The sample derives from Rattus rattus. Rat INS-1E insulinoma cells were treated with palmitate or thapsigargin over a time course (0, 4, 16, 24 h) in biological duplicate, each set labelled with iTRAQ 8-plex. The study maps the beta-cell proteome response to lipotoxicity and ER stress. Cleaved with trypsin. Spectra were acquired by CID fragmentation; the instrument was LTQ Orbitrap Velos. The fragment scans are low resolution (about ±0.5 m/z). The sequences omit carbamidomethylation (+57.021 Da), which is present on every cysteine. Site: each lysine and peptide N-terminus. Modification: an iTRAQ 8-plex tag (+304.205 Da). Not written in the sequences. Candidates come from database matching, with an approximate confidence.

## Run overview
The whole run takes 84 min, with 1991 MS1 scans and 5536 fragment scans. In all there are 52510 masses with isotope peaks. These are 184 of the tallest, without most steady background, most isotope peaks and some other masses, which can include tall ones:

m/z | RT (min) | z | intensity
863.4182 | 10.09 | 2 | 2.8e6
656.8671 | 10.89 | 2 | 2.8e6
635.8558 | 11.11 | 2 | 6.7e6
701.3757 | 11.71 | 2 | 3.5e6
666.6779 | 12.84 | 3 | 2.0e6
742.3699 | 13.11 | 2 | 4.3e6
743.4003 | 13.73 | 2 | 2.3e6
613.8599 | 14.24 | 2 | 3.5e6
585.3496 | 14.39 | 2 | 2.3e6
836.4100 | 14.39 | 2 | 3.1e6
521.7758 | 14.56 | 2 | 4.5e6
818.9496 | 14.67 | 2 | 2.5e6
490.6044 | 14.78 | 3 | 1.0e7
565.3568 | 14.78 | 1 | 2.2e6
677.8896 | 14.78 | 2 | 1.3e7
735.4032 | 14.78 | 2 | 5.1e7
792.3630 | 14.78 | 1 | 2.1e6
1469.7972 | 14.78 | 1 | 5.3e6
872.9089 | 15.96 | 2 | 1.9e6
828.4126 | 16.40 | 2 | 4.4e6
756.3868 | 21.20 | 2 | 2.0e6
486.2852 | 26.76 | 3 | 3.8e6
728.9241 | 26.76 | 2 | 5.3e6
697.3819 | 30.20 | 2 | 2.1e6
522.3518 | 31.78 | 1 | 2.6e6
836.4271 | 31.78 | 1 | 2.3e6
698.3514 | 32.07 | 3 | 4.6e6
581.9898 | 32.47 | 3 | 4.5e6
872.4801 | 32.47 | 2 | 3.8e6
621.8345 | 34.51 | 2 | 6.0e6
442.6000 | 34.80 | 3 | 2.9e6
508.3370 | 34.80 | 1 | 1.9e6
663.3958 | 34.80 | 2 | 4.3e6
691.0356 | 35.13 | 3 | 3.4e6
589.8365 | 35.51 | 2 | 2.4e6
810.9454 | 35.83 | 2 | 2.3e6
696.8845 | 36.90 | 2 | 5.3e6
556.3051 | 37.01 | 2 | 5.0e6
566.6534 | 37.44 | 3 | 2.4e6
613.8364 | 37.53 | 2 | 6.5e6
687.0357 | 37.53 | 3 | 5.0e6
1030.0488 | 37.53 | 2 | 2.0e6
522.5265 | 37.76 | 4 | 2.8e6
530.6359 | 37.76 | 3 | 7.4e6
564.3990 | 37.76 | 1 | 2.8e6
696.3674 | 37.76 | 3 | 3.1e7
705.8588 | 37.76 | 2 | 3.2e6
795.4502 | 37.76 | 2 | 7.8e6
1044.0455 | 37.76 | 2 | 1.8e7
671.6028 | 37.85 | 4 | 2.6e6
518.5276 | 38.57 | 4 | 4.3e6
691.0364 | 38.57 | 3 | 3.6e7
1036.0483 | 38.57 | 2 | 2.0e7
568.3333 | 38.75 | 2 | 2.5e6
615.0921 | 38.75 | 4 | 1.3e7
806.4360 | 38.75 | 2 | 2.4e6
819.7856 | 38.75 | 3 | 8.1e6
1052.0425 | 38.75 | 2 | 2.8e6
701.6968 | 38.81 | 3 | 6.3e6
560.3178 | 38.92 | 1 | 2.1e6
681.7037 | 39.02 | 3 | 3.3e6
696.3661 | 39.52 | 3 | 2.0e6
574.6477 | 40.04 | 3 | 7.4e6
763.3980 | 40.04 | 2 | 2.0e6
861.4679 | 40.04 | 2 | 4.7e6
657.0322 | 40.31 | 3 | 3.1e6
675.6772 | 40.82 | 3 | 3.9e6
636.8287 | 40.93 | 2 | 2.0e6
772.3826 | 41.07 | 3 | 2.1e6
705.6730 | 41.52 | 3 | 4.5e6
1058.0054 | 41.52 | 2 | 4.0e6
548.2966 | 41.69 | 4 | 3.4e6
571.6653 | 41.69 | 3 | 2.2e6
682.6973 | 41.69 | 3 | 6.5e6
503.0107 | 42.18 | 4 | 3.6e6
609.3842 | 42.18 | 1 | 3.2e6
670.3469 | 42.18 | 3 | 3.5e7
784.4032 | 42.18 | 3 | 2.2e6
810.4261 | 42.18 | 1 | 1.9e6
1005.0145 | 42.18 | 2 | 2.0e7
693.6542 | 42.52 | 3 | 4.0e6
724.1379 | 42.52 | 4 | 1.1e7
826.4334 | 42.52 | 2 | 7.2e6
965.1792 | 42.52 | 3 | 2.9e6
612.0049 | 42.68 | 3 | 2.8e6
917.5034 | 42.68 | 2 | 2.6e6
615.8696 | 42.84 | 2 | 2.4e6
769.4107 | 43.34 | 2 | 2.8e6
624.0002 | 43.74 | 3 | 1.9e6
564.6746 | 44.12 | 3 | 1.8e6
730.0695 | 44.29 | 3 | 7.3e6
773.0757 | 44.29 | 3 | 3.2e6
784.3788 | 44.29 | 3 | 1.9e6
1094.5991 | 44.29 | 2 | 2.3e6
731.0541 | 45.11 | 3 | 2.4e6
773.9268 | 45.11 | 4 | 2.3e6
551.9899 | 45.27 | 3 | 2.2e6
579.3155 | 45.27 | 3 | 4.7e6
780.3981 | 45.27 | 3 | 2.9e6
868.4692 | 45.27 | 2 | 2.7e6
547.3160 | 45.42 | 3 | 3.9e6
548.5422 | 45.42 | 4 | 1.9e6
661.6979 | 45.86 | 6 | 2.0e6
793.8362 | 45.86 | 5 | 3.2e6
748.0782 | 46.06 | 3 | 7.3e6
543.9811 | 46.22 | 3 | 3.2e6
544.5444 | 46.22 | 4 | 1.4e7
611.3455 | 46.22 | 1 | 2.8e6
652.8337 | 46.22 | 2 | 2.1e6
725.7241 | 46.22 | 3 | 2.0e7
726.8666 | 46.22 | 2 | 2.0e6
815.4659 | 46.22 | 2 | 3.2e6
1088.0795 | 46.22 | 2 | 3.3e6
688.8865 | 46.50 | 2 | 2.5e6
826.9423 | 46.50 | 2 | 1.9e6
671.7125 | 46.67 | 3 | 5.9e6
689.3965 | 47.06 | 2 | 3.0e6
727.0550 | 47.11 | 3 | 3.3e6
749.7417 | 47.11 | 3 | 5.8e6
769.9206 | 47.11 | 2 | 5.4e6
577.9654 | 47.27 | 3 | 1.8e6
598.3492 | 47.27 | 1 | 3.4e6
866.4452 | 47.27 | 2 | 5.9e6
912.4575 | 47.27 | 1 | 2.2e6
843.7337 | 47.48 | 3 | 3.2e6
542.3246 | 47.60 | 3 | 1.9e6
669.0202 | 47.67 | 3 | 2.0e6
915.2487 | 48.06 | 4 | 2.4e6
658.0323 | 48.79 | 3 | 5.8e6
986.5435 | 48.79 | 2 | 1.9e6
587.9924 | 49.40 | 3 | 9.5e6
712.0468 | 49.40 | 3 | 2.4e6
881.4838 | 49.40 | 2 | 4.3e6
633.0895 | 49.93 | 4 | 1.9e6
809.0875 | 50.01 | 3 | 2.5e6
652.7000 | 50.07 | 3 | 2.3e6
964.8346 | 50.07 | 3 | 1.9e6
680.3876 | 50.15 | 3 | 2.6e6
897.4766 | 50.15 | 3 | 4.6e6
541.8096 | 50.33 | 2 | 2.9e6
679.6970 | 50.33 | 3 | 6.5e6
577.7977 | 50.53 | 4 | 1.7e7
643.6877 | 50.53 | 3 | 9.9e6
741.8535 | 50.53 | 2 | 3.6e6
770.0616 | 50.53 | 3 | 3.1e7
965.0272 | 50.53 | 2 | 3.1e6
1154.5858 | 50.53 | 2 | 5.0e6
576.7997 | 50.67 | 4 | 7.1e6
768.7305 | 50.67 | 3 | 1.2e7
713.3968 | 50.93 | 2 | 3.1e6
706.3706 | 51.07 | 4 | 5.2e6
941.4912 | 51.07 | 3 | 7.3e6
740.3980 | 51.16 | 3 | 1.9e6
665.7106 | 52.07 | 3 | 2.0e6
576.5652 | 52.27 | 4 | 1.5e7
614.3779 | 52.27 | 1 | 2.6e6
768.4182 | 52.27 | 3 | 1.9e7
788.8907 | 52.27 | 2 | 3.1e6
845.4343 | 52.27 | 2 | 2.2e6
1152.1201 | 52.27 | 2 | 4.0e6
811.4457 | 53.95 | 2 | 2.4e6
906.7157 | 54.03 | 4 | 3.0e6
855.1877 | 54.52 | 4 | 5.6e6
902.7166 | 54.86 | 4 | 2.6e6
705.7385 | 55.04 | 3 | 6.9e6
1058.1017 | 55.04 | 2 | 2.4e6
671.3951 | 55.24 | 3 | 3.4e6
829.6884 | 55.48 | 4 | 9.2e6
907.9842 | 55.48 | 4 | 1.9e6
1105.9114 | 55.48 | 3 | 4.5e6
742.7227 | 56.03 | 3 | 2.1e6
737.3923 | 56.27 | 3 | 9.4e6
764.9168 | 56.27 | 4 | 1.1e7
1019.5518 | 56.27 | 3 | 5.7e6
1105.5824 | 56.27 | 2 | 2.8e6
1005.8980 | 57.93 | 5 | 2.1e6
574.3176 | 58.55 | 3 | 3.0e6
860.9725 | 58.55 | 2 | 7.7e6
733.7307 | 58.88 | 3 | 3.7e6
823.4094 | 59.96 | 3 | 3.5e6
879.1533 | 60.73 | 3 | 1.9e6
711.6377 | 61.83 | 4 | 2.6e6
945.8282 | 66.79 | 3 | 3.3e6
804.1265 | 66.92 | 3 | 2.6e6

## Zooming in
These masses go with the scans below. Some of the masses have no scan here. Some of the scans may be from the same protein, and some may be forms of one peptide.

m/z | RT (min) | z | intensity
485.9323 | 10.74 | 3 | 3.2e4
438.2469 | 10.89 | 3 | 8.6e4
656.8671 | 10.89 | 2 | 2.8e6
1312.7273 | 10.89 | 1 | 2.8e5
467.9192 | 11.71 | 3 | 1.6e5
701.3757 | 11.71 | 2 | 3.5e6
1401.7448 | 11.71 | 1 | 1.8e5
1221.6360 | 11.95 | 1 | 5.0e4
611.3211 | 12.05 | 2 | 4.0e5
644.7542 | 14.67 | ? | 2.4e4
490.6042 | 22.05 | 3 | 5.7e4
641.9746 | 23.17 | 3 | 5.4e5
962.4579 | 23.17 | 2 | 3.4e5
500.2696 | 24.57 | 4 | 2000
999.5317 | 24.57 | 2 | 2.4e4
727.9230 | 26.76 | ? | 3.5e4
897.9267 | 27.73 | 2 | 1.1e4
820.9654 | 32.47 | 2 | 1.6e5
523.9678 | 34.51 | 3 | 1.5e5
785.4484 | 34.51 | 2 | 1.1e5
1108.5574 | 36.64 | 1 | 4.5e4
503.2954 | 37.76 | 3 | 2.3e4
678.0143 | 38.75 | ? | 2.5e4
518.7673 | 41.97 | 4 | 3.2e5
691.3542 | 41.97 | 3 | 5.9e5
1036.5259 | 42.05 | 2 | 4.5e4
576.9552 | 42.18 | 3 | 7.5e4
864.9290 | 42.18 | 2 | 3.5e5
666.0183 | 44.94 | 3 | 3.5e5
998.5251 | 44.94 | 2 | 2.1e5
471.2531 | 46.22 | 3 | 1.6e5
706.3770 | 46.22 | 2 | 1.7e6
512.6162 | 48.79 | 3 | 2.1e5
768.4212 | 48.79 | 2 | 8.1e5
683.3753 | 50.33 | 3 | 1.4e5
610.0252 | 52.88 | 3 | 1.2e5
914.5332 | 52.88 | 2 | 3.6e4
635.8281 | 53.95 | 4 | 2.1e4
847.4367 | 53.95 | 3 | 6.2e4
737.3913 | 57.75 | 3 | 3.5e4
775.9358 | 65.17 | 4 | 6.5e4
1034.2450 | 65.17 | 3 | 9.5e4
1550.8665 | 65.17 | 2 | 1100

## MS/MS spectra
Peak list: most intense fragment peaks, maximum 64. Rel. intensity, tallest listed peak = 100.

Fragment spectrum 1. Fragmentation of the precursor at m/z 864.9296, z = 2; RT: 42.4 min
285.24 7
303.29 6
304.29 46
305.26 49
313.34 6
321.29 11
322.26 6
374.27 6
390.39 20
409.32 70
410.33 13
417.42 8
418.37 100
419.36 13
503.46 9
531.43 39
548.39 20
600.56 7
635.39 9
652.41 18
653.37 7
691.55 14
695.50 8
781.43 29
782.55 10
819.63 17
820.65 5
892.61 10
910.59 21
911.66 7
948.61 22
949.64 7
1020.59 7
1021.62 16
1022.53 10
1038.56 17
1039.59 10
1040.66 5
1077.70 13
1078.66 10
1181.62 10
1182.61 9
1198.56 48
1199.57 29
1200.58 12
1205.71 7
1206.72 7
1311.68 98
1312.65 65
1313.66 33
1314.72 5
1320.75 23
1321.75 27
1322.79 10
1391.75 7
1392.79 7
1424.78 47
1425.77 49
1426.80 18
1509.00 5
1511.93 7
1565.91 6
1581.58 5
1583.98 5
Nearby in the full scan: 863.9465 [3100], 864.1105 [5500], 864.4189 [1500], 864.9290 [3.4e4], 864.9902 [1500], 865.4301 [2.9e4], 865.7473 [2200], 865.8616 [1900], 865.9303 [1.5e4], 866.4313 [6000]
Matched peaks: {"409.32": "y3", "652.41": "y5", "781.43": "y6", "910.59": "y7", "1038.56": "y8", "1198.56": "y9", "1311.68": "y10", "418.37": "b1", "531.43": "b2", "691.55": "b3", "819.63": "b4", "948.61": "b5", "1077.70": "b6", "1205.71": "b7", "1320.75": "b8", "1391.75": "b9", "321.29": "y2-NH3", "635.39": "y5-NH3", "1020.59": "y8-H2O", "1021.62": "y8-NH3", "1181.62": "y9-NH3", "390.39": "a1", "503.46": "a2", "410.33": "y3 M+1", "419.36": "b1 M+1", "653.37": "y5 M+1", "782.55": "y6 M+1", "820.65": "b4 M+1", "911.66": "y7 M+1", "949.64": "b5 M+1", "1022.53": "y8-NH3 M+1", "1039.59": "y8 M+1", "1078.66": "b6 M+1", "1182.61": "y9-NH3 M+1", "1199.57": "y9 M+1", "1312.65": "y10 M+1", "1392.79": "b9 M+1"}
Rank 1: ILCQEEQDAYR
How sure: 99%

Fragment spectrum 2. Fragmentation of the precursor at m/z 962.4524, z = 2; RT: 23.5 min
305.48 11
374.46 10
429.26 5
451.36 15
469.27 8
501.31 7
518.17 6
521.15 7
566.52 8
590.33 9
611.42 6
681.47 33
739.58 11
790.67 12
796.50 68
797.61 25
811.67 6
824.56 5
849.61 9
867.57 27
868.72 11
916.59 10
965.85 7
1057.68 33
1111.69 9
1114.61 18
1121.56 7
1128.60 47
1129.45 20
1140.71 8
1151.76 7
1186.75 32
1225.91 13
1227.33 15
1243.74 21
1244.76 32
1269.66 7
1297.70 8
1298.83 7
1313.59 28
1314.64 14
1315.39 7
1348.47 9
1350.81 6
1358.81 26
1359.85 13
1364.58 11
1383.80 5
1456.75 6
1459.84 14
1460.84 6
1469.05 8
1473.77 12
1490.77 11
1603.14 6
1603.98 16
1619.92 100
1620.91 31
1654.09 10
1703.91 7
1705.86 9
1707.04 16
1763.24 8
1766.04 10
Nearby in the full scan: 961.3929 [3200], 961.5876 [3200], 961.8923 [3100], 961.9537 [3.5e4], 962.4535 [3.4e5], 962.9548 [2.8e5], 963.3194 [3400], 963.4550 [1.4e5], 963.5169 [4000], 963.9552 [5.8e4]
Matched peaks: {"451.36": "y1", "611.42": "y2", "739.58": "y3", "867.57": "y5", "1128.60": "y7", "1243.74": "y8", "1358.81": "y9", "1459.84": "y10", "566.52": "b2", "681.47": "b3", "796.50": "b4", "1057.68": "b6", "1114.61": "b7", "1313.59": "b9", "1473.77": "b10", "849.61": "y5-H2O", "1111.69": "y7-NH3", "1456.75": "b10-NH3", "797.61": "b4 M+1", "868.72": "y5 M+1", "1129.45": "y7 M+1", "1314.64": "b9 M+1", "1359.85": "y9 M+1", "1460.84": "y10 M+1"}
Rank 1: CTDDFNGAQCK
How sure: 90%

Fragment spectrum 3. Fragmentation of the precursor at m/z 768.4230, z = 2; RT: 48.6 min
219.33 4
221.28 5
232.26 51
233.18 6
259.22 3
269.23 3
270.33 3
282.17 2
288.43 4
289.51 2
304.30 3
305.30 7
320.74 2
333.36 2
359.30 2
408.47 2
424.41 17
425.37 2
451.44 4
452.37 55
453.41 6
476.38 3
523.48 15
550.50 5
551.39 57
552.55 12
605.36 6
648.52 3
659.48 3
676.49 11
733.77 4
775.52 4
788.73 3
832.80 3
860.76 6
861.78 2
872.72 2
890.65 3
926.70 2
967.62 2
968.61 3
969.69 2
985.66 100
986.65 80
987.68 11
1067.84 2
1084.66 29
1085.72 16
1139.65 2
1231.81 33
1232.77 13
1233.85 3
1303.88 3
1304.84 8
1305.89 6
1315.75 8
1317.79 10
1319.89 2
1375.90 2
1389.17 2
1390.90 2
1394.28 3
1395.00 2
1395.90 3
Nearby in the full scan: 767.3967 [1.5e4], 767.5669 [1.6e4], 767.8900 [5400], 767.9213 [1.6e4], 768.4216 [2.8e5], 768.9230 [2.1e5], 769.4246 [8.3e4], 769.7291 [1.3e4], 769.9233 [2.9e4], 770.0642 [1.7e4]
Matched peaks: {"232.26": "y2", "476.38": "y4", "605.36": "y5", "676.49": "y6", "775.52": "y7", "985.66": "y9", "1084.66": "y10", "452.37": "b1", "551.39": "b2", "648.52": "b3", "860.76": "b5", "1304.84": "b9", "967.62": "y9-H2O", "968.61": "y9-NH3", "424.41": "a1", "523.48": "a2", "453.41": "b1 M+1", "552.55": "b2 M+1", "861.78": "b5 M+1", "986.65": "y9 M+1", "1085.72": "y10 M+1", "1305.89": "b9 M+1"}
Rank 1: FVPIVAEEDGR
How sure: 99%

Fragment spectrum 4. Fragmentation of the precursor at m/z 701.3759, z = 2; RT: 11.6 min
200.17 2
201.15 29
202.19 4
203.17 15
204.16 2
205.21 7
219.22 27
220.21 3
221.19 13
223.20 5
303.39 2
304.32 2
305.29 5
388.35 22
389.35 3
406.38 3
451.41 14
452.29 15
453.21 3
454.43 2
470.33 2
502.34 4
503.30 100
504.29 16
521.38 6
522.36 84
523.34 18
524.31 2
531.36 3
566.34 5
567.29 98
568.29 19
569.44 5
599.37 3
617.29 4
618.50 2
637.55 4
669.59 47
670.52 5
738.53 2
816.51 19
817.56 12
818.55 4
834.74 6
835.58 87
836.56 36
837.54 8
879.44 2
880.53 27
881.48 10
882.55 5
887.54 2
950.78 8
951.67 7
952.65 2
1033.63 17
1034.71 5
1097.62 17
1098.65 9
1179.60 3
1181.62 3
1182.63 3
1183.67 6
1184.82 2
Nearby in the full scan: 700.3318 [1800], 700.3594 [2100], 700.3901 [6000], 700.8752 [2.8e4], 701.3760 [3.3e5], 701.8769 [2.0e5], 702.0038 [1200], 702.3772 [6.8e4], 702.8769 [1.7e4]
Matched peaks: {"451.41": "y1", "522.36": "y2", "637.55": "y3", "738.53": "y4", "835.58": "y5", "452.29": "b1", "567.29": "b2", "880.53": "b5", "453.21": "b1 M+1", "523.34": "y2 M+1", "568.29": "b2 M+1", "836.56": "y5 M+1", "881.48": "b5 M+1"}
Rank 1: M(+15.99)DPTDAK
How sure: 99%

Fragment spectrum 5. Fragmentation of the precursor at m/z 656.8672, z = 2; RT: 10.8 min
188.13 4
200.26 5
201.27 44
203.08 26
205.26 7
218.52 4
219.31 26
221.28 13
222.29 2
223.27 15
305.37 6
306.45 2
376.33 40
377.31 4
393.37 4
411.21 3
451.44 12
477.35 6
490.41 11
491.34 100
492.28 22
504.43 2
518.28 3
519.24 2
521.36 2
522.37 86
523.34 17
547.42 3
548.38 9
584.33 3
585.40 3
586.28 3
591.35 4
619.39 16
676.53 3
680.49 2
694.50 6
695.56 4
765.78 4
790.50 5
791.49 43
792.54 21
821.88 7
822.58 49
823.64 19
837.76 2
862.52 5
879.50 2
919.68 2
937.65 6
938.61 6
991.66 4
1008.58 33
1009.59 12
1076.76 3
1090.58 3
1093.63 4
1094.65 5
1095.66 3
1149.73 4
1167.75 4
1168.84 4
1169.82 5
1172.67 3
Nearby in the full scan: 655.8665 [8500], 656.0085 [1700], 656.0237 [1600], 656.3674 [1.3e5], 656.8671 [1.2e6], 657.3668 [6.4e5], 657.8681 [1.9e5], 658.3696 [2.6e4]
Matched peaks: {"451.44": "y1", "522.37": "y2", "694.50": "y4", "822.58": "y6", "937.65": "y7", "376.33": "b1", "491.34": "b2", "548.38": "b3", "619.39": "b4", "791.49": "b6", "862.52": "b7", "504.43": "y2-H2O", "377.31": "b1 M+1", "492.28": "b2 M+1", "523.34": "y2 M+1", "792.54": "b6 M+1", "823.64": "y6 M+1"}
Rank 1: ADGAGDAK
How sure: 99%

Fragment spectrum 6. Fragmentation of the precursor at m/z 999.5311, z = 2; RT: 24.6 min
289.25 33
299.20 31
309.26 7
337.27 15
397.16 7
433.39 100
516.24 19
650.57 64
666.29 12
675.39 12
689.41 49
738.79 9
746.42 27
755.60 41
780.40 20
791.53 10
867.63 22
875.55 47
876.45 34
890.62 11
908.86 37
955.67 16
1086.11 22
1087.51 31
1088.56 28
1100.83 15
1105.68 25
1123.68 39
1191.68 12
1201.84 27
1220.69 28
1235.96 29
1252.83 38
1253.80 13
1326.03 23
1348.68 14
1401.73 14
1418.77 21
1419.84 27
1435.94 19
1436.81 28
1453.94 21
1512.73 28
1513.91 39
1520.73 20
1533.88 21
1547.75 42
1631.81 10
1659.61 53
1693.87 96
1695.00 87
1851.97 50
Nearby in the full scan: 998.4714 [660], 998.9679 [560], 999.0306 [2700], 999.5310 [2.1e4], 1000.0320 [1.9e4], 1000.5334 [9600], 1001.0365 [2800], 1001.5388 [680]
Matched peaks: {"650.57": "y3", "908.86": "y5", "1123.68": "y7", "1252.83": "y8", "433.39": "b1", "675.39": "b3", "746.42": "b4", "875.55": "b5", "1348.68": "b9", "1419.84": "b10", "1547.75": "b11", "890.62": "y5-H2O", "1105.68": "y7-H2O", "1201.84": "b8-H2O", "1401.73": "b10-H2O", "1191.68": "a8", "876.45": "b5 M+1", "1253.80": "y8 M+1"}
Rank 1: QLEAENTEEAQK
How sure: 99%

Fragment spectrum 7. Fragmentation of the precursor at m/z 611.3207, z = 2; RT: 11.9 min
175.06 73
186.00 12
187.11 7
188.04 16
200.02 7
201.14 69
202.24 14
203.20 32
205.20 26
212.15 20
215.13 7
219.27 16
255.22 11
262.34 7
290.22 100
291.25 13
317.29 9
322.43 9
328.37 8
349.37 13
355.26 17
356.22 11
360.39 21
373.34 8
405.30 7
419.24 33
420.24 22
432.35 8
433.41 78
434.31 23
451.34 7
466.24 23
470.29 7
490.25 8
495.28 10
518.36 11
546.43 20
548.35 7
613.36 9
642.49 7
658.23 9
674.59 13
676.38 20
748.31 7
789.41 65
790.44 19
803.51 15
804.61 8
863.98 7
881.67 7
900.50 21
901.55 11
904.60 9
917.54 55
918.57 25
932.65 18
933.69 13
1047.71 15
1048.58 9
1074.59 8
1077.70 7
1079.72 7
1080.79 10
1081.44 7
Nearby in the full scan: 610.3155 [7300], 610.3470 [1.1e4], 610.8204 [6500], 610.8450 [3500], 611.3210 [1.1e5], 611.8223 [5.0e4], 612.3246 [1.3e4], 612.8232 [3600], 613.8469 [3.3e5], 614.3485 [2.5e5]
Matched peaks: {"175.06": "y1", "290.22": "y2", "419.24": "y3", "548.35": "y4", "676.38": "y5", "789.41": "y6", "433.41": "b1", "546.43": "b2", "674.59": "b3", "803.51": "b4", "932.65": "b5", "1047.71": "b6", "405.30": "a1", "518.36": "a2", "904.60": "a5", "434.31": "b1 M+1", "790.44": "y6 M+1", "804.61": "b4 M+1", "933.69": "b5 M+1", "1048.58": "b6 M+1"}
Rank 1: QLQEEDR
How sure: 99%

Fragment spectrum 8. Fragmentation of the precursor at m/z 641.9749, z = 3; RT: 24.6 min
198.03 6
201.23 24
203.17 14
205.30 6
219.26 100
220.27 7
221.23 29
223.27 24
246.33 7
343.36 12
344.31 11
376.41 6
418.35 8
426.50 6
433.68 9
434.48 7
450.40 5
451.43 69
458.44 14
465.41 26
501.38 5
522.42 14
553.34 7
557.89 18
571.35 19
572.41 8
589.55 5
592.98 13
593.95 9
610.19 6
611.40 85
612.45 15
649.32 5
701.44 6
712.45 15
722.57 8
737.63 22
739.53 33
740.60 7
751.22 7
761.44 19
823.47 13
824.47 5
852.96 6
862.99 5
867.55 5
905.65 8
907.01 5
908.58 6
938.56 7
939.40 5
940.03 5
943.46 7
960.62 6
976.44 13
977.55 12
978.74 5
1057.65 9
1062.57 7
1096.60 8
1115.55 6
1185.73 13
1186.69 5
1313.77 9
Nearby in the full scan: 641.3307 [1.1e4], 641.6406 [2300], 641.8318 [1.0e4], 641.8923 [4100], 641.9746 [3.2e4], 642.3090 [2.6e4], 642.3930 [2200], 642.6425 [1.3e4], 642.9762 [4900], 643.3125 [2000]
Same neutral mass as scan 2, at another charge. Shared peaks include scan 2's b6, b9, y1, y2, y3 and y5.
Matched peaks: {"451.43": "y1", "611.40": "y2", "739.53": "y3", "867.55": "y5", "465.41": "b1", "943.46": "b5", "1057.65": "b6", "557.89": "b7 2+", "1185.73": "b8", "1313.77": "b9", "737.63": "b10 2+", "1096.60": "b7-H2O", "612.45": "y2 M+1", "740.60": "y3 M+1", "1186.69": "b8 M+1"}
Rank 1: CTDDFNGAQCK
How sure: 99%

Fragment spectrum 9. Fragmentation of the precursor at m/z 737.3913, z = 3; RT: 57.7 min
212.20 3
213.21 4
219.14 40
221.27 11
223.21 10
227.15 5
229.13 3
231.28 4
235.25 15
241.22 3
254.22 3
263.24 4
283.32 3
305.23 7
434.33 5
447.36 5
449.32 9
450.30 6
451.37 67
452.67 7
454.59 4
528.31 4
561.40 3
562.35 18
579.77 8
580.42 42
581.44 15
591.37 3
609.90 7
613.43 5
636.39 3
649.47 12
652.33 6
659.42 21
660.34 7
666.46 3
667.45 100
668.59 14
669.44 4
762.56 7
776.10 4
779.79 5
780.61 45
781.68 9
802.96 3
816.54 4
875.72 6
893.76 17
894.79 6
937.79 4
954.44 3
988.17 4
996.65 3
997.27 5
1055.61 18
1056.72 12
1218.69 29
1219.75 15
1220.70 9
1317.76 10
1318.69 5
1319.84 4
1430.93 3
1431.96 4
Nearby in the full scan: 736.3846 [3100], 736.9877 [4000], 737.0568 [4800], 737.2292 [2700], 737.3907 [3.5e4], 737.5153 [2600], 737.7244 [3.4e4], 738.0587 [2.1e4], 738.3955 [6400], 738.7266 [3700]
Matched peaks: {"451.37": "y1", "580.42": "y2", "667.45": "y3", "780.61": "y4", "893.76": "y5", "447.36": "y5 2+", "1055.61": "b6", "528.31": "b6 2+", "1218.69": "b7", "609.90": "b7 2+", "1317.76": "b8", "659.42": "b8 2+", "1430.93": "b9", "649.47": "y3-H2O", "762.56": "y4-H2O", "875.72": "y5-H2O", "581.44": "y2 M+1", "668.59": "y3 M+1", "781.68": "y4 M+1", "894.79": "y5 M+1", "1056.72": "b6 M+1", "1219.75": "b7 M+1", "1318.69": "b8 M+1"}
Rank 1: CEFQDAYVLLSEK
How sure: 99%

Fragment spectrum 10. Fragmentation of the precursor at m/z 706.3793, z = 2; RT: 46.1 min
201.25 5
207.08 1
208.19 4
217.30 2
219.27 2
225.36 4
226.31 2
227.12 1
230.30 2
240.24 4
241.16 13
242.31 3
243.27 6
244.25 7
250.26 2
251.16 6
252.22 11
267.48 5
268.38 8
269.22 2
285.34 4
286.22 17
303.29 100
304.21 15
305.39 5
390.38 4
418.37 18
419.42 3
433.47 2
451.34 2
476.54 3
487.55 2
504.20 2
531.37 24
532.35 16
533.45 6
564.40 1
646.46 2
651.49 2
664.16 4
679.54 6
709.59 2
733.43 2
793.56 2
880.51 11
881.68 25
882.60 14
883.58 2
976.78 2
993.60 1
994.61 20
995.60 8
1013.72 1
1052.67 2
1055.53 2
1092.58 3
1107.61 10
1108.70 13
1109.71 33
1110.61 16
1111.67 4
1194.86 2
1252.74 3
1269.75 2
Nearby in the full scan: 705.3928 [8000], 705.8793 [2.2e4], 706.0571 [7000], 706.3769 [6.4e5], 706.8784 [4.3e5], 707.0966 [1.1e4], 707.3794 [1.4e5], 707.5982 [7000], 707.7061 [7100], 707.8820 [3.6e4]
Matched peaks: {"303.29": "y2", "531.37": "y4", "646.46": "y5", "733.43": "y6", "880.51": "y7", "679.54": "b3", "881.68": "b5", "1109.71": "b7", "285.34": "y2-H2O", "286.22": "y2-NH3", "976.78": "b6-H2O", "1092.58": "b7-NH3", "390.38": "a1", "651.49": "a3", "418.37": "b1 or y3", "994.61": "b6 or y8", "882.60": "b5 M+1", "1110.61": "b7 M+1"}
Rank 1: INFSDLDQR
How sure: 99%

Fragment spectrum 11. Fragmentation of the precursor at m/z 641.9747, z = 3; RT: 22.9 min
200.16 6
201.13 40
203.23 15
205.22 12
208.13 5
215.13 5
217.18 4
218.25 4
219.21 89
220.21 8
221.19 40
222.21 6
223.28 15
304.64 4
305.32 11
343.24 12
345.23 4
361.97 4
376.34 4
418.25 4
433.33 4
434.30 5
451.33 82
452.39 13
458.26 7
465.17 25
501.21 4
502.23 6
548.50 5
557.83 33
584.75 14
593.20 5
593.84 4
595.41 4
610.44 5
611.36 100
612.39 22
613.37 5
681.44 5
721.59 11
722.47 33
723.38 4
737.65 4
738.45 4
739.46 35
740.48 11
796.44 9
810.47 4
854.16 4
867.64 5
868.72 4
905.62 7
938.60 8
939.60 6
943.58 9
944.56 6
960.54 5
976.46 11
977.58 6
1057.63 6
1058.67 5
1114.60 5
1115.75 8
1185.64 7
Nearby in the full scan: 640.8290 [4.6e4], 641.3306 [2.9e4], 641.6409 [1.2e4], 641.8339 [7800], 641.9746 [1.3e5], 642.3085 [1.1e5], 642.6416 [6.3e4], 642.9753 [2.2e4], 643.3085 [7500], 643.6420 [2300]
The same precursor as scan 8, but 2 min earlier. Recurring here: that scan's b5, b6, b7 2+, b8, y1, y2, y3 and y5.
Matched peaks: {"451.33": "y1", "611.36": "y2", "739.46": "y3", "810.47": "y4", "867.64": "y5", "465.17": "b1", "681.44": "b3", "796.44": "b4", "943.58": "b5", "1057.63": "b6", "1114.60": "b7", "557.83": "b7 2+", "1185.64": "b8", "433.33": "y1-H2O", "721.59": "y10-H2O 2+", "584.75": "b8-H2O 2+ or b8-NH3 2+", "452.39": "y1 M+1", "612.39": "y2 M+1", "740.48": "y3 M+1", "944.56": "b5 M+1", "1058.67": "b6 M+1"}
Rank 1: CTDDFNGAQCK
How sure: 99%

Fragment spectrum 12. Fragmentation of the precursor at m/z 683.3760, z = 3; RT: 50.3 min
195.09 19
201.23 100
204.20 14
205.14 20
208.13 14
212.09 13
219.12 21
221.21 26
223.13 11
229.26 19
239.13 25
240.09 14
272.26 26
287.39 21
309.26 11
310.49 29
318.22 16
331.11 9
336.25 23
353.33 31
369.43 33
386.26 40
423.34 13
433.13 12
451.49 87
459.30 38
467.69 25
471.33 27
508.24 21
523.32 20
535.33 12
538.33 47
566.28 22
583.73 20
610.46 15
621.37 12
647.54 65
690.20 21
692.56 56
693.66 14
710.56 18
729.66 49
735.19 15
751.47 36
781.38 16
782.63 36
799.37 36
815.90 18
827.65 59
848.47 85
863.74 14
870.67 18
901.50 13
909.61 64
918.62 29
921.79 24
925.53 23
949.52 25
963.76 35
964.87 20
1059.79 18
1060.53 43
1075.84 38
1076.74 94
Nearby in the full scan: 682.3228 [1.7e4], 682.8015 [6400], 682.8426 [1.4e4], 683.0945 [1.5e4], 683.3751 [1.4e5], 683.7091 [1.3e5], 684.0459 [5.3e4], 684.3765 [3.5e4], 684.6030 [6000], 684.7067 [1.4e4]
Matched peaks: {"451.49": "y1", "538.33": "y2", "901.50": "y5", "523.32": "b2", "751.47": "b4", "963.76": "b6", "1076.74": "b7", "799.37": "y12 2+ or b12 2+", "964.87": "b6 M+1"}
Rank 1: M(+15.99)AIDIVLATDM(+15.99)SK
How sure: 99%

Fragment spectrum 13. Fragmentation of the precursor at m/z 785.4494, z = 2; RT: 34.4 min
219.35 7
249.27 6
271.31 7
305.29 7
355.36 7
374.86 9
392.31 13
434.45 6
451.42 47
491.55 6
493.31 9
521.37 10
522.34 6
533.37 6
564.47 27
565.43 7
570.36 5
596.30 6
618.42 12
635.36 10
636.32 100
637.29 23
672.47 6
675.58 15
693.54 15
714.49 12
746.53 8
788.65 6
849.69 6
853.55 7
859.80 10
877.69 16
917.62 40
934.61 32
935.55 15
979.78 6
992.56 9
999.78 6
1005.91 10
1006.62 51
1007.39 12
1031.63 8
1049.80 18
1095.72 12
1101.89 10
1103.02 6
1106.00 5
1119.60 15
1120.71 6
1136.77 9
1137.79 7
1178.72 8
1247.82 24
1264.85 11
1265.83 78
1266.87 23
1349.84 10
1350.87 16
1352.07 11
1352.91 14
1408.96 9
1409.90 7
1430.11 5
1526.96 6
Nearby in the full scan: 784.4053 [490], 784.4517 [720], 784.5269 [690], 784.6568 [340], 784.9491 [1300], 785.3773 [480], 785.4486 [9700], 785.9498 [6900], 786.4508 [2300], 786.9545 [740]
Matched peaks: {"451.42": "y1", "564.47": "y2", "693.54": "y3", "934.61": "y5", "1049.80": "y6", "1178.72": "y7", "392.31": "b1", "521.37": "b2", "636.32": "b3", "877.69": "b5", "1006.62": "b6", "1119.60": "b7", "434.45": "y1-NH3", "675.58": "y3-H2O", "788.65": "y4-H2O", "917.62": "y5-NH3", "1031.63": "y6-H2O", "618.42": "b3-H2O", "746.53": "b4-H2O", "493.31": "a2", "565.43": "y2 M+1", "637.29": "b3 M+1", "935.55": "y5 M+1", "1120.71": "b7 M+1"}
Rank 1: SEDQIELK
How sure: 99%

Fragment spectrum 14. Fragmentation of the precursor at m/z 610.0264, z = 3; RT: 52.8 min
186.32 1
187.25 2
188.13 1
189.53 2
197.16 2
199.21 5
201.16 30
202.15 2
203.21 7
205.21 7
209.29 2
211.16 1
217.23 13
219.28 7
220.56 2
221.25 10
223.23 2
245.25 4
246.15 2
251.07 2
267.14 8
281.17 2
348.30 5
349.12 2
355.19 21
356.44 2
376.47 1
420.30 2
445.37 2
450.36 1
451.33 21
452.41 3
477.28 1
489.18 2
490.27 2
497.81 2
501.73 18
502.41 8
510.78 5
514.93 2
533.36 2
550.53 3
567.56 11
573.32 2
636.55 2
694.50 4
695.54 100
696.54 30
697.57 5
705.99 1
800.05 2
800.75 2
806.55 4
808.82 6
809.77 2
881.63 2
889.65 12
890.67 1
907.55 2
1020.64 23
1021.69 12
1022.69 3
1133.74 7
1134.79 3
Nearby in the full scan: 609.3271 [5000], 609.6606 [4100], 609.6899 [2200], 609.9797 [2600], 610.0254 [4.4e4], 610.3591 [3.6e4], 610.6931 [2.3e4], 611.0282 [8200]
Matched peaks: {"451.33": "y1", "695.54": "y3", "806.55": "b5", "907.55": "b6", "1020.64": "b7", "510.78": "b7 2+", "1133.74": "b8", "567.56": "b8 2+", "445.37": "b6-H2O 2+", "501.73": "b7-H2O 2+", "452.41": "y1 M+1", "696.54": "y3 M+1", "1021.69": "b7 M+1", "1134.79": "b8 M+1"}
Rank 1: ATDDVTLLPFK
How sure: 99%

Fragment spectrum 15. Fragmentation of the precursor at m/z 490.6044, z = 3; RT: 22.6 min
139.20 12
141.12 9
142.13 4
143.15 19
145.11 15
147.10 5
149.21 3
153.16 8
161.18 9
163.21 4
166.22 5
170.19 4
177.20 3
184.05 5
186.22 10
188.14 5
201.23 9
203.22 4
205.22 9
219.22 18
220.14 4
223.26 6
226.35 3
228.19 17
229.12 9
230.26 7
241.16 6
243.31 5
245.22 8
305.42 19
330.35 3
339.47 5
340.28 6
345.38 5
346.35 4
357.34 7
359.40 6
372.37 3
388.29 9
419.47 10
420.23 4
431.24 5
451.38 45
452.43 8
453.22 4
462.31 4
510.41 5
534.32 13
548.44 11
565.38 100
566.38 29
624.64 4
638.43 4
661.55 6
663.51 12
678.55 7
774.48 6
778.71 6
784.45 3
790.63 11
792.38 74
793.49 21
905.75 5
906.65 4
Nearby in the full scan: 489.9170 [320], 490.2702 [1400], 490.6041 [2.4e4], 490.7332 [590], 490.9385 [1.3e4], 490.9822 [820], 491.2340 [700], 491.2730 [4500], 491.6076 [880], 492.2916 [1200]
Matched peaks: {"451.38": "y1", "565.38": "y2", "678.55": "y3", "534.32": "b2", "663.51": "b3", "792.38": "b4", "510.41": "b6 2+", "548.44": "y2-NH3", "452.43": "y1 M+1", "566.38": "y2 M+1", "793.49": "b4 M+1"}
Rank 1: NDEELNK
How sure: 85%

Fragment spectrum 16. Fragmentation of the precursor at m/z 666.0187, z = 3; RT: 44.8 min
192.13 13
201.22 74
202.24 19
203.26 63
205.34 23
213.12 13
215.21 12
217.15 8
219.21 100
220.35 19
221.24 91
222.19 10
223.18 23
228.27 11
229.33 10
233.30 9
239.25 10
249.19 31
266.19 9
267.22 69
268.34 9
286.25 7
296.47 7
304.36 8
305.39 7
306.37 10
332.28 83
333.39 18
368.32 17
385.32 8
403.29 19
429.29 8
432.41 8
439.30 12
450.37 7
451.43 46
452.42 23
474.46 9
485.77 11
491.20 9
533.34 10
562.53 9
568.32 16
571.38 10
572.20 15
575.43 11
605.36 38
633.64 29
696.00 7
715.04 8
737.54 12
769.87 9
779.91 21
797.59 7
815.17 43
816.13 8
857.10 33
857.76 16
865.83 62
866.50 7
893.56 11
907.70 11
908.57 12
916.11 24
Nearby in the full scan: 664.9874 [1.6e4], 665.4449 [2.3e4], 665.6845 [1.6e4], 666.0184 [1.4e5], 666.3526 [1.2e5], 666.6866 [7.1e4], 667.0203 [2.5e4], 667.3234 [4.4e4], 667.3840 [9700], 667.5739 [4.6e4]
Matched peaks: {"267.22": "y2", "368.32": "y3", "439.30": "y4", "568.32": "y5", "737.54": "b1", "633.64": "b6 2+", "715.04": "b7 2+", "815.17": "b9 2+", "865.83": "b10 2+", "916.11": "b11 2+", "450.37": "y8-H2O 2+"}
Rank 1: KNEVADYEATTF
How sure: 99%

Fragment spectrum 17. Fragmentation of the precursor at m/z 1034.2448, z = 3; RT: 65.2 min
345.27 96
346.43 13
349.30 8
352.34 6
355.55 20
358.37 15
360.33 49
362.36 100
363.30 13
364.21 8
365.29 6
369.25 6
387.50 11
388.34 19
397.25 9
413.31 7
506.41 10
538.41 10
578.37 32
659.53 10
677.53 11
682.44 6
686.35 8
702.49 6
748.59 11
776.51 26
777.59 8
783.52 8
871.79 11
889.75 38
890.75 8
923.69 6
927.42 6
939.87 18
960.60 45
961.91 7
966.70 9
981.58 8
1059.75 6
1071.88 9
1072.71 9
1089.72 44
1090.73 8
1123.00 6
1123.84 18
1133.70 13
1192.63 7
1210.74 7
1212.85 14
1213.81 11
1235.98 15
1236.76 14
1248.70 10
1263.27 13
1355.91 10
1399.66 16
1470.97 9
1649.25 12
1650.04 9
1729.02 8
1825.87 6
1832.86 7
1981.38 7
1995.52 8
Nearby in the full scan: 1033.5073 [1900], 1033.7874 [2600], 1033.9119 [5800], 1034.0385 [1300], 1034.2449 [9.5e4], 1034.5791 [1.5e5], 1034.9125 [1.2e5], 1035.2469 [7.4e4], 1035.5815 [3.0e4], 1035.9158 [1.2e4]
Matched peaks: {"345.27": "y3", "686.35": "y6", "783.52": "y7", "1729.02": "y15", "1212.85": "y22 2+", "578.37": "b3", "677.53": "b4", "776.51": "b5", "889.75": "b6", "960.60": "b7", "1089.72": "b8", "981.58": "b16 2+", "659.53": "b4-H2O", "1248.70": "b21-H2O 2+", "748.59": "a5", "1072.71": "b18-H2O 2+ or b8-NH3", "777.59": "b5 M+1", "890.75": "b6 M+1", "1090.73": "b8 M+1"}
Rank 1: TGDVVLAEPADFESLLLSRPVLEGLR
How sure: 90%

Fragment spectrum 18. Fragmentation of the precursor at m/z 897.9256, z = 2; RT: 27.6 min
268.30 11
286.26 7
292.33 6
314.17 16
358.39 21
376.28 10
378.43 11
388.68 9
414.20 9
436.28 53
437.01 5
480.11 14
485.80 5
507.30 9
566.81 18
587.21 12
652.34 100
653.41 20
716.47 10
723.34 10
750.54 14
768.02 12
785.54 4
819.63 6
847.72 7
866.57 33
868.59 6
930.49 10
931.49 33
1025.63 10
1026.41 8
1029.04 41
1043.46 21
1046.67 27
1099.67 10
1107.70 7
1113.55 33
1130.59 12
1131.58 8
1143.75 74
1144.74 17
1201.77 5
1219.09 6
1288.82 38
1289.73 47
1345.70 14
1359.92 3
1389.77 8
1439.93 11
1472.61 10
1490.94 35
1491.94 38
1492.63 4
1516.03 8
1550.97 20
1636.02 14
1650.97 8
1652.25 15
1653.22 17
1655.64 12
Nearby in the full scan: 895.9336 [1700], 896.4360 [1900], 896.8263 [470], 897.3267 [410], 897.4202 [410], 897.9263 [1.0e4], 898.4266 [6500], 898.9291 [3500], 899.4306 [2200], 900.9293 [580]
Matched peaks: {"436.28": "y3", "652.34": "y5", "930.49": "y7", "1043.46": "y8", "1130.59": "y9", "1201.77": "y10", "1288.82": "y11", "1389.77": "y12", "507.30": "b2", "1143.75": "b8", "1359.92": "b10", "1025.63": "y8-H2O", "1113.55": "y9-NH3", "847.72": "b6-H2O", "378.43": "a1", "653.41": "y5 M+1", "1131.58": "y9 M+1", "1144.74": "b8 M+1"}
Rank 1: TTSASLYDTDCTR
How sure: 99%

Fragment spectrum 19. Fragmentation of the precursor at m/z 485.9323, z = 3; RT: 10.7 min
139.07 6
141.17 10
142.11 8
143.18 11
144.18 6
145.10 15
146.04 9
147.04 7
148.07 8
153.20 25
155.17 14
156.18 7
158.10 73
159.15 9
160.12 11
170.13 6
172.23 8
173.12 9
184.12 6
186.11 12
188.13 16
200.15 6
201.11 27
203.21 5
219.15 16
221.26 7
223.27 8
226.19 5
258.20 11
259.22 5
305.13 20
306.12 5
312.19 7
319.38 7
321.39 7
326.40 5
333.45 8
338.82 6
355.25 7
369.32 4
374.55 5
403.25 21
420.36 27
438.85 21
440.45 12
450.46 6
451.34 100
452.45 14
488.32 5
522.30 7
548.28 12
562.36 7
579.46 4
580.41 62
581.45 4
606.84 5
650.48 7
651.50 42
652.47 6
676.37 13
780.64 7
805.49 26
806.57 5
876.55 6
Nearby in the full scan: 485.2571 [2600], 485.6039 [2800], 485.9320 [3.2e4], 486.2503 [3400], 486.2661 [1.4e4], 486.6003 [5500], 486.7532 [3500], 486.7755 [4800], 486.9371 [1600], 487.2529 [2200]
Matched peaks: {"451.34": "y1", "226.19": "y1 2+", "580.41": "y2", "651.50": "y3", "420.36": "b1", "548.28": "b2", "676.37": "b3", "805.49": "b4", "403.25": "b4 2+", "876.55": "b5", "438.85": "b5 2+", "562.36": "y2-H2O", "452.45": "y1 M+1", "581.45": "y2 M+1", "652.47": "y3 M+1", "806.57": "b4 M+1"}
Rank 1: DQQEAEK
How sure: 99%

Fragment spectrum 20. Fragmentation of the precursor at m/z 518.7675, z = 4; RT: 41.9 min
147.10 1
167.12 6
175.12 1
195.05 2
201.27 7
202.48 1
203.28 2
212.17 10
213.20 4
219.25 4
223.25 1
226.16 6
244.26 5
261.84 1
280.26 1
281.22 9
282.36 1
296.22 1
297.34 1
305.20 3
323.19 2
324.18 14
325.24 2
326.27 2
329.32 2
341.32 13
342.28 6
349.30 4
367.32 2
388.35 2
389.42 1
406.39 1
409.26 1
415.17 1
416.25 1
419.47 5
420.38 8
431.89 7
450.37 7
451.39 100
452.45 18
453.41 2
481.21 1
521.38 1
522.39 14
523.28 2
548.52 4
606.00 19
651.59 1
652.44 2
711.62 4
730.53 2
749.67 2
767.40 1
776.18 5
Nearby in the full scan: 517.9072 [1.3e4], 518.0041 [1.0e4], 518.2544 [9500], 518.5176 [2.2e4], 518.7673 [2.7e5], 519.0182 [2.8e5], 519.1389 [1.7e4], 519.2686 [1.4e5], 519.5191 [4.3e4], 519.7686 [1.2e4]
Matched peaks: {"451.39": "y1", "522.39": "y2", "431.89": "y5 2+", "420.38": "b1", "548.52": "b6 2+", "606.00": "b7 2+", "711.62": "b9 2+", "776.18": "b10 2+", "452.45": "y1 M+1", "523.28": "y2 M+1"}
Rank 1: DFYHDLDPNEAK
How sure: 99%

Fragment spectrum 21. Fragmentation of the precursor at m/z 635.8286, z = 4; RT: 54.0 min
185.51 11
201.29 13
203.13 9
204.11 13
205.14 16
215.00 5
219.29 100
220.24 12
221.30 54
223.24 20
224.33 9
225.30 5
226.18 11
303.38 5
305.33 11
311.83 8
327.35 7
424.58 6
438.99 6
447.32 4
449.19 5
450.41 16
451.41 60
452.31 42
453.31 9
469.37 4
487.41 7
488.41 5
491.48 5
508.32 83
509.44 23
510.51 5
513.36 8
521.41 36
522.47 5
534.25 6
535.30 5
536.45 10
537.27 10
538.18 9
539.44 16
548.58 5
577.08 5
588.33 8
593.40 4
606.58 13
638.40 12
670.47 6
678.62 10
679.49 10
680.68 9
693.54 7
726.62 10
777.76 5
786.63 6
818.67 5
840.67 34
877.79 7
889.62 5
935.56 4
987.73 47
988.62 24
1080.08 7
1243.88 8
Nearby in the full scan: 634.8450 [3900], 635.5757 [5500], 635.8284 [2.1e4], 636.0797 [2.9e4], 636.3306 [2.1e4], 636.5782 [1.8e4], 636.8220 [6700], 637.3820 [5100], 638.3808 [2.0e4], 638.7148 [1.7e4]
Matched peaks: {"451.41": "y1", "226.18": "y1 2+", "508.32": "y2", "678.62": "y4", "539.44": "b2", "693.54": "b4", "840.67": "b5", "987.73": "b6", "491.48": "y2-NH3", "521.41": "b2-H2O", "509.44": "y2 M+1", "522.47": "b2-H2O M+1", "988.62": "b6 M+1"}
Rank 1: FSPGFFPGTGDM(+15.99)SDVGLGK
How sure: 98%

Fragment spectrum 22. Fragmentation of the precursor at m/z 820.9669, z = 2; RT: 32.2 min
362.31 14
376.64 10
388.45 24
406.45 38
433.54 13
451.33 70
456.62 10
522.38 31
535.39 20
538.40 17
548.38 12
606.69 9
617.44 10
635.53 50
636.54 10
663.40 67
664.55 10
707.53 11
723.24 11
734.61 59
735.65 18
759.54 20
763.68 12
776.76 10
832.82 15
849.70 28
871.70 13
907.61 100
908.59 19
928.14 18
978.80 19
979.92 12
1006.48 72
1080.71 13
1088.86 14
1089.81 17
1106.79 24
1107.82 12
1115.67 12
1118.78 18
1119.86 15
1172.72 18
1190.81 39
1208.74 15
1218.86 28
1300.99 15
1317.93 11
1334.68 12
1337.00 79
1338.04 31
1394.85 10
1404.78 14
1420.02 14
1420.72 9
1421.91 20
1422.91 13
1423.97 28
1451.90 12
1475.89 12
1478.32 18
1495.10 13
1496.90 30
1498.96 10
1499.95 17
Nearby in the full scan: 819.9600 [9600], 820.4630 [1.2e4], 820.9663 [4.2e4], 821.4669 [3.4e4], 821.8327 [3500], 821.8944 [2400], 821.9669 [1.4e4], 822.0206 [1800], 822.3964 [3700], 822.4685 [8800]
Matched peaks: {"451.33": "y1", "522.38": "y2", "734.61": "y4", "849.70": "y5", "978.80": "y6", "1106.79": "y7", "406.45": "b1", "535.39": "b2", "663.40": "b3", "907.61": "b5", "1006.48": "b6", "1190.81": "b8", "617.44": "y3-H2O", "1172.72": "b8-H2O", "635.53": "y3 or a3", "664.55": "b3 M+1", "735.65": "y4 M+1", "908.59": "b5 M+1", "979.92": "y6 M+1", "1107.82": "y7 M+1"}
Rank 1: TEQEDVLAK
How sure: 99%

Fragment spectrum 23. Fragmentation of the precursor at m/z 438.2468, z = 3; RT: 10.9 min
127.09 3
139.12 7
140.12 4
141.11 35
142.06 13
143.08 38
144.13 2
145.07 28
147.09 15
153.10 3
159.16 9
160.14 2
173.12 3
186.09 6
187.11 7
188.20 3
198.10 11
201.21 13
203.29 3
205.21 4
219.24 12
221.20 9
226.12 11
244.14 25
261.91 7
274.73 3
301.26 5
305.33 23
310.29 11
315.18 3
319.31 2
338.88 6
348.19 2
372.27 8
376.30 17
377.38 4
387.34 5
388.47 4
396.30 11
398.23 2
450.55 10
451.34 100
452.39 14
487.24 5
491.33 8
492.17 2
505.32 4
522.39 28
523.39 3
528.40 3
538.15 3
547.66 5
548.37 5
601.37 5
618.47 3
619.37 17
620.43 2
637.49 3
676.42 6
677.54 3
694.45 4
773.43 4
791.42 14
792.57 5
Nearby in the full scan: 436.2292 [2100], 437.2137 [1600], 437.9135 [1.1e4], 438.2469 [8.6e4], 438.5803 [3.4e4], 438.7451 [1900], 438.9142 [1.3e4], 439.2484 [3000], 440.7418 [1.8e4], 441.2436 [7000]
The same neutral mass as scan 5, at another charge and at about the same time. Shared peaks include scan 5's b1, b2, b3, b4, b6, y1, y2 and y4.
Matched peaks: {"451.34": "y1", "522.39": "y2", "637.49": "y3", "694.45": "y4", "376.30": "b1", "491.33": "b2", "548.37": "b3", "619.37": "b4", "310.29": "b4 2+", "676.42": "b5", "791.42": "b6", "396.30": "b6 2+", "505.32": "y2-NH3", "601.37": "b4-H2O", "773.43": "b6-H2O", "377.38": "b1 M+1", "452.39": "y1 M+1", "492.17": "b2 M+1", "523.39": "y2 M+1", "677.54": "b5 M+1", "792.57": "b6 M+1"}
Rank 1: ADGAGDAK
How sure: 99%

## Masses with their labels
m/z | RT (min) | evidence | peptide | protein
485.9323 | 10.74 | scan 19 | DQQEAEK | Dync1h1
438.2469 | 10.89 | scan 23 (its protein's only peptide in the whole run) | ADGAGDAK | Non-histone chromosomal protein HMG-17 (A0A8I6AC51) (rests on one peptide)
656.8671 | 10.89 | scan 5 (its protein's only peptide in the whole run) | ADGAGDAK | Non-histone chromosomal protein HMG-17 (A0A8I6AC51) (rests on one peptide)
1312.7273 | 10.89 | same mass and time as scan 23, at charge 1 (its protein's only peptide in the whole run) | ADGAGDAK | Non-histone chromosomal protein HMG-17 (A0A8I6AC51) (rests on one peptide)
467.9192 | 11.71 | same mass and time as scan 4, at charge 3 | M(+15.99)DPTDAK | Cdc37
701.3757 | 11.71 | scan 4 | M(+15.99)DPTDAK | Cdc37
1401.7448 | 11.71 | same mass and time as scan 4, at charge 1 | M(+15.99)DPTDAK | Cdc37
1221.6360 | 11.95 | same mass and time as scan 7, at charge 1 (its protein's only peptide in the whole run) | QLQEEDR | Mcu (rests on one peptide)
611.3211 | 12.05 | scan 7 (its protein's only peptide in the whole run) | QLQEEDR | Mcu (rests on one peptide)
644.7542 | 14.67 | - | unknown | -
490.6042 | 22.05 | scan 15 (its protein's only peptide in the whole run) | NDEELNK | Histone H2A type 1-C (P0C169) (or a close relative) (rests on one peptide)
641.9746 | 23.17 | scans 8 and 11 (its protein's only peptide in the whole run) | CTDDFNGAQCK | Psmc3 (rests on one peptide)
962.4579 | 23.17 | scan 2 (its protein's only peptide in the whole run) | CTDDFNGAQCK | Psmc3 (rests on one peptide)
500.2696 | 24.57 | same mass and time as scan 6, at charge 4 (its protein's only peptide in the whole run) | QLEAENTEEAQK | Fam114a2 (rests on one peptide)
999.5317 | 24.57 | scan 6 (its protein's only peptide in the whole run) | QLEAENTEEAQK | Fam114a2 (rests on one peptide)
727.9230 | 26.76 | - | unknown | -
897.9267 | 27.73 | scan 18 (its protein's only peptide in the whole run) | TTSASLYDTDCTR | Ccdc186 (rests on one peptide)
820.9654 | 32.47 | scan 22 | TEQEDVLAK | Pde4d
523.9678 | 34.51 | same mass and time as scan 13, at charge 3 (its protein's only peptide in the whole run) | SEDQIELK | Rprd2 (rests on one peptide)
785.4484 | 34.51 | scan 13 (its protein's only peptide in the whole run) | SEDQIELK | Rprd2 (rests on one peptide)
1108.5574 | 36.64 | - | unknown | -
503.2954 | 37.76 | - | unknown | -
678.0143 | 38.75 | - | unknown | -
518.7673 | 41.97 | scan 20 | DFYHDLDPNEAK | Hspa12a
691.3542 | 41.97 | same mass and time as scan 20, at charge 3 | DFYHDLDPNEAK | Hspa12a
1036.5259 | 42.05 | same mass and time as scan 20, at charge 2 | DFYHDLDPNEAK | Hspa12a
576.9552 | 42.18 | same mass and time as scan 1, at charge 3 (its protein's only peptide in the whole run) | ILCQEEQDAYR | Brcc3 (rests on one peptide)
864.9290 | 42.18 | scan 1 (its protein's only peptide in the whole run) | ILCQEEQDAYR | Brcc3 (rests on one peptide)
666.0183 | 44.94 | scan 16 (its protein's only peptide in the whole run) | KNEVADYEATTF | Ssr3 (rests on one peptide)
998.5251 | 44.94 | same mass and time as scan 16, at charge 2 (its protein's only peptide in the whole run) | KNEVADYEATTF | Ssr3 (rests on one peptide)
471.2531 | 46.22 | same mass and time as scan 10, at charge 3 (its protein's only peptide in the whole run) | INFSDLDQR | Pcm1 (rests on one peptide)
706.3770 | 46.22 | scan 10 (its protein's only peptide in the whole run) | INFSDLDQR | Pcm1 (rests on one peptide)
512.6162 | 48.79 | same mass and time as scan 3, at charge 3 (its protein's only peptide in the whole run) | FVPIVAEEDGR | Kcnj11 (rests on one peptide)
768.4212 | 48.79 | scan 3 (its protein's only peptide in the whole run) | FVPIVAEEDGR | Kcnj11 (rests on one peptide)
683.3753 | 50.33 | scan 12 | M(+15.99)AIDIVLATDM(+15.99)SK | Pde4d
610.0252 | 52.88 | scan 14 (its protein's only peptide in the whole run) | ATDDVTLLPFK | Myo7b (rests on one peptide)
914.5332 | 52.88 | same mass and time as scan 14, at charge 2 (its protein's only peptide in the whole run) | ATDDVTLLPFK | Myo7b (rests on one peptide)
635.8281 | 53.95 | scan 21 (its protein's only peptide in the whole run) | FSPGFFPGTGDM(+15.99)SDVGLGK | Hdac8 (rests on one peptide)
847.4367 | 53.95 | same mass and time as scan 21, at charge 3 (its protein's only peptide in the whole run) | FSPGFFPGTGDM(+15.99)SDVGLGK | Hdac8 (rests on one peptide)
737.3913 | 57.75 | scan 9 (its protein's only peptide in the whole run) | CEFQDAYVLLSEK | Hspd1 (rests on one peptide)
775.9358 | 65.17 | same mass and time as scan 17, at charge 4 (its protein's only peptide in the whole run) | TGDVVLAEPADFESLLLSRPVLEGLR | Ddx20 (rests on one peptide)
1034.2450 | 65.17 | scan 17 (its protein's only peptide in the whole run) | TGDVVLAEPADFESLLLSRPVLEGLR | Ddx20 (rests on one peptide)
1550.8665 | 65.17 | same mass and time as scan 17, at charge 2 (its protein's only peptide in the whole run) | TGDVVLAEPADFESLLLSRPVLEGLR | Ddx20 (rests on one peptide)

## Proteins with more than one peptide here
- Scans 12 and 22: 2 peptides of 3',5'-cyclic-AMP phosphodiesterase 4D (Pde4d, P14270, Rattus norvegicus). These scans cover residues 383-391 and 560-572 of its 803 residues.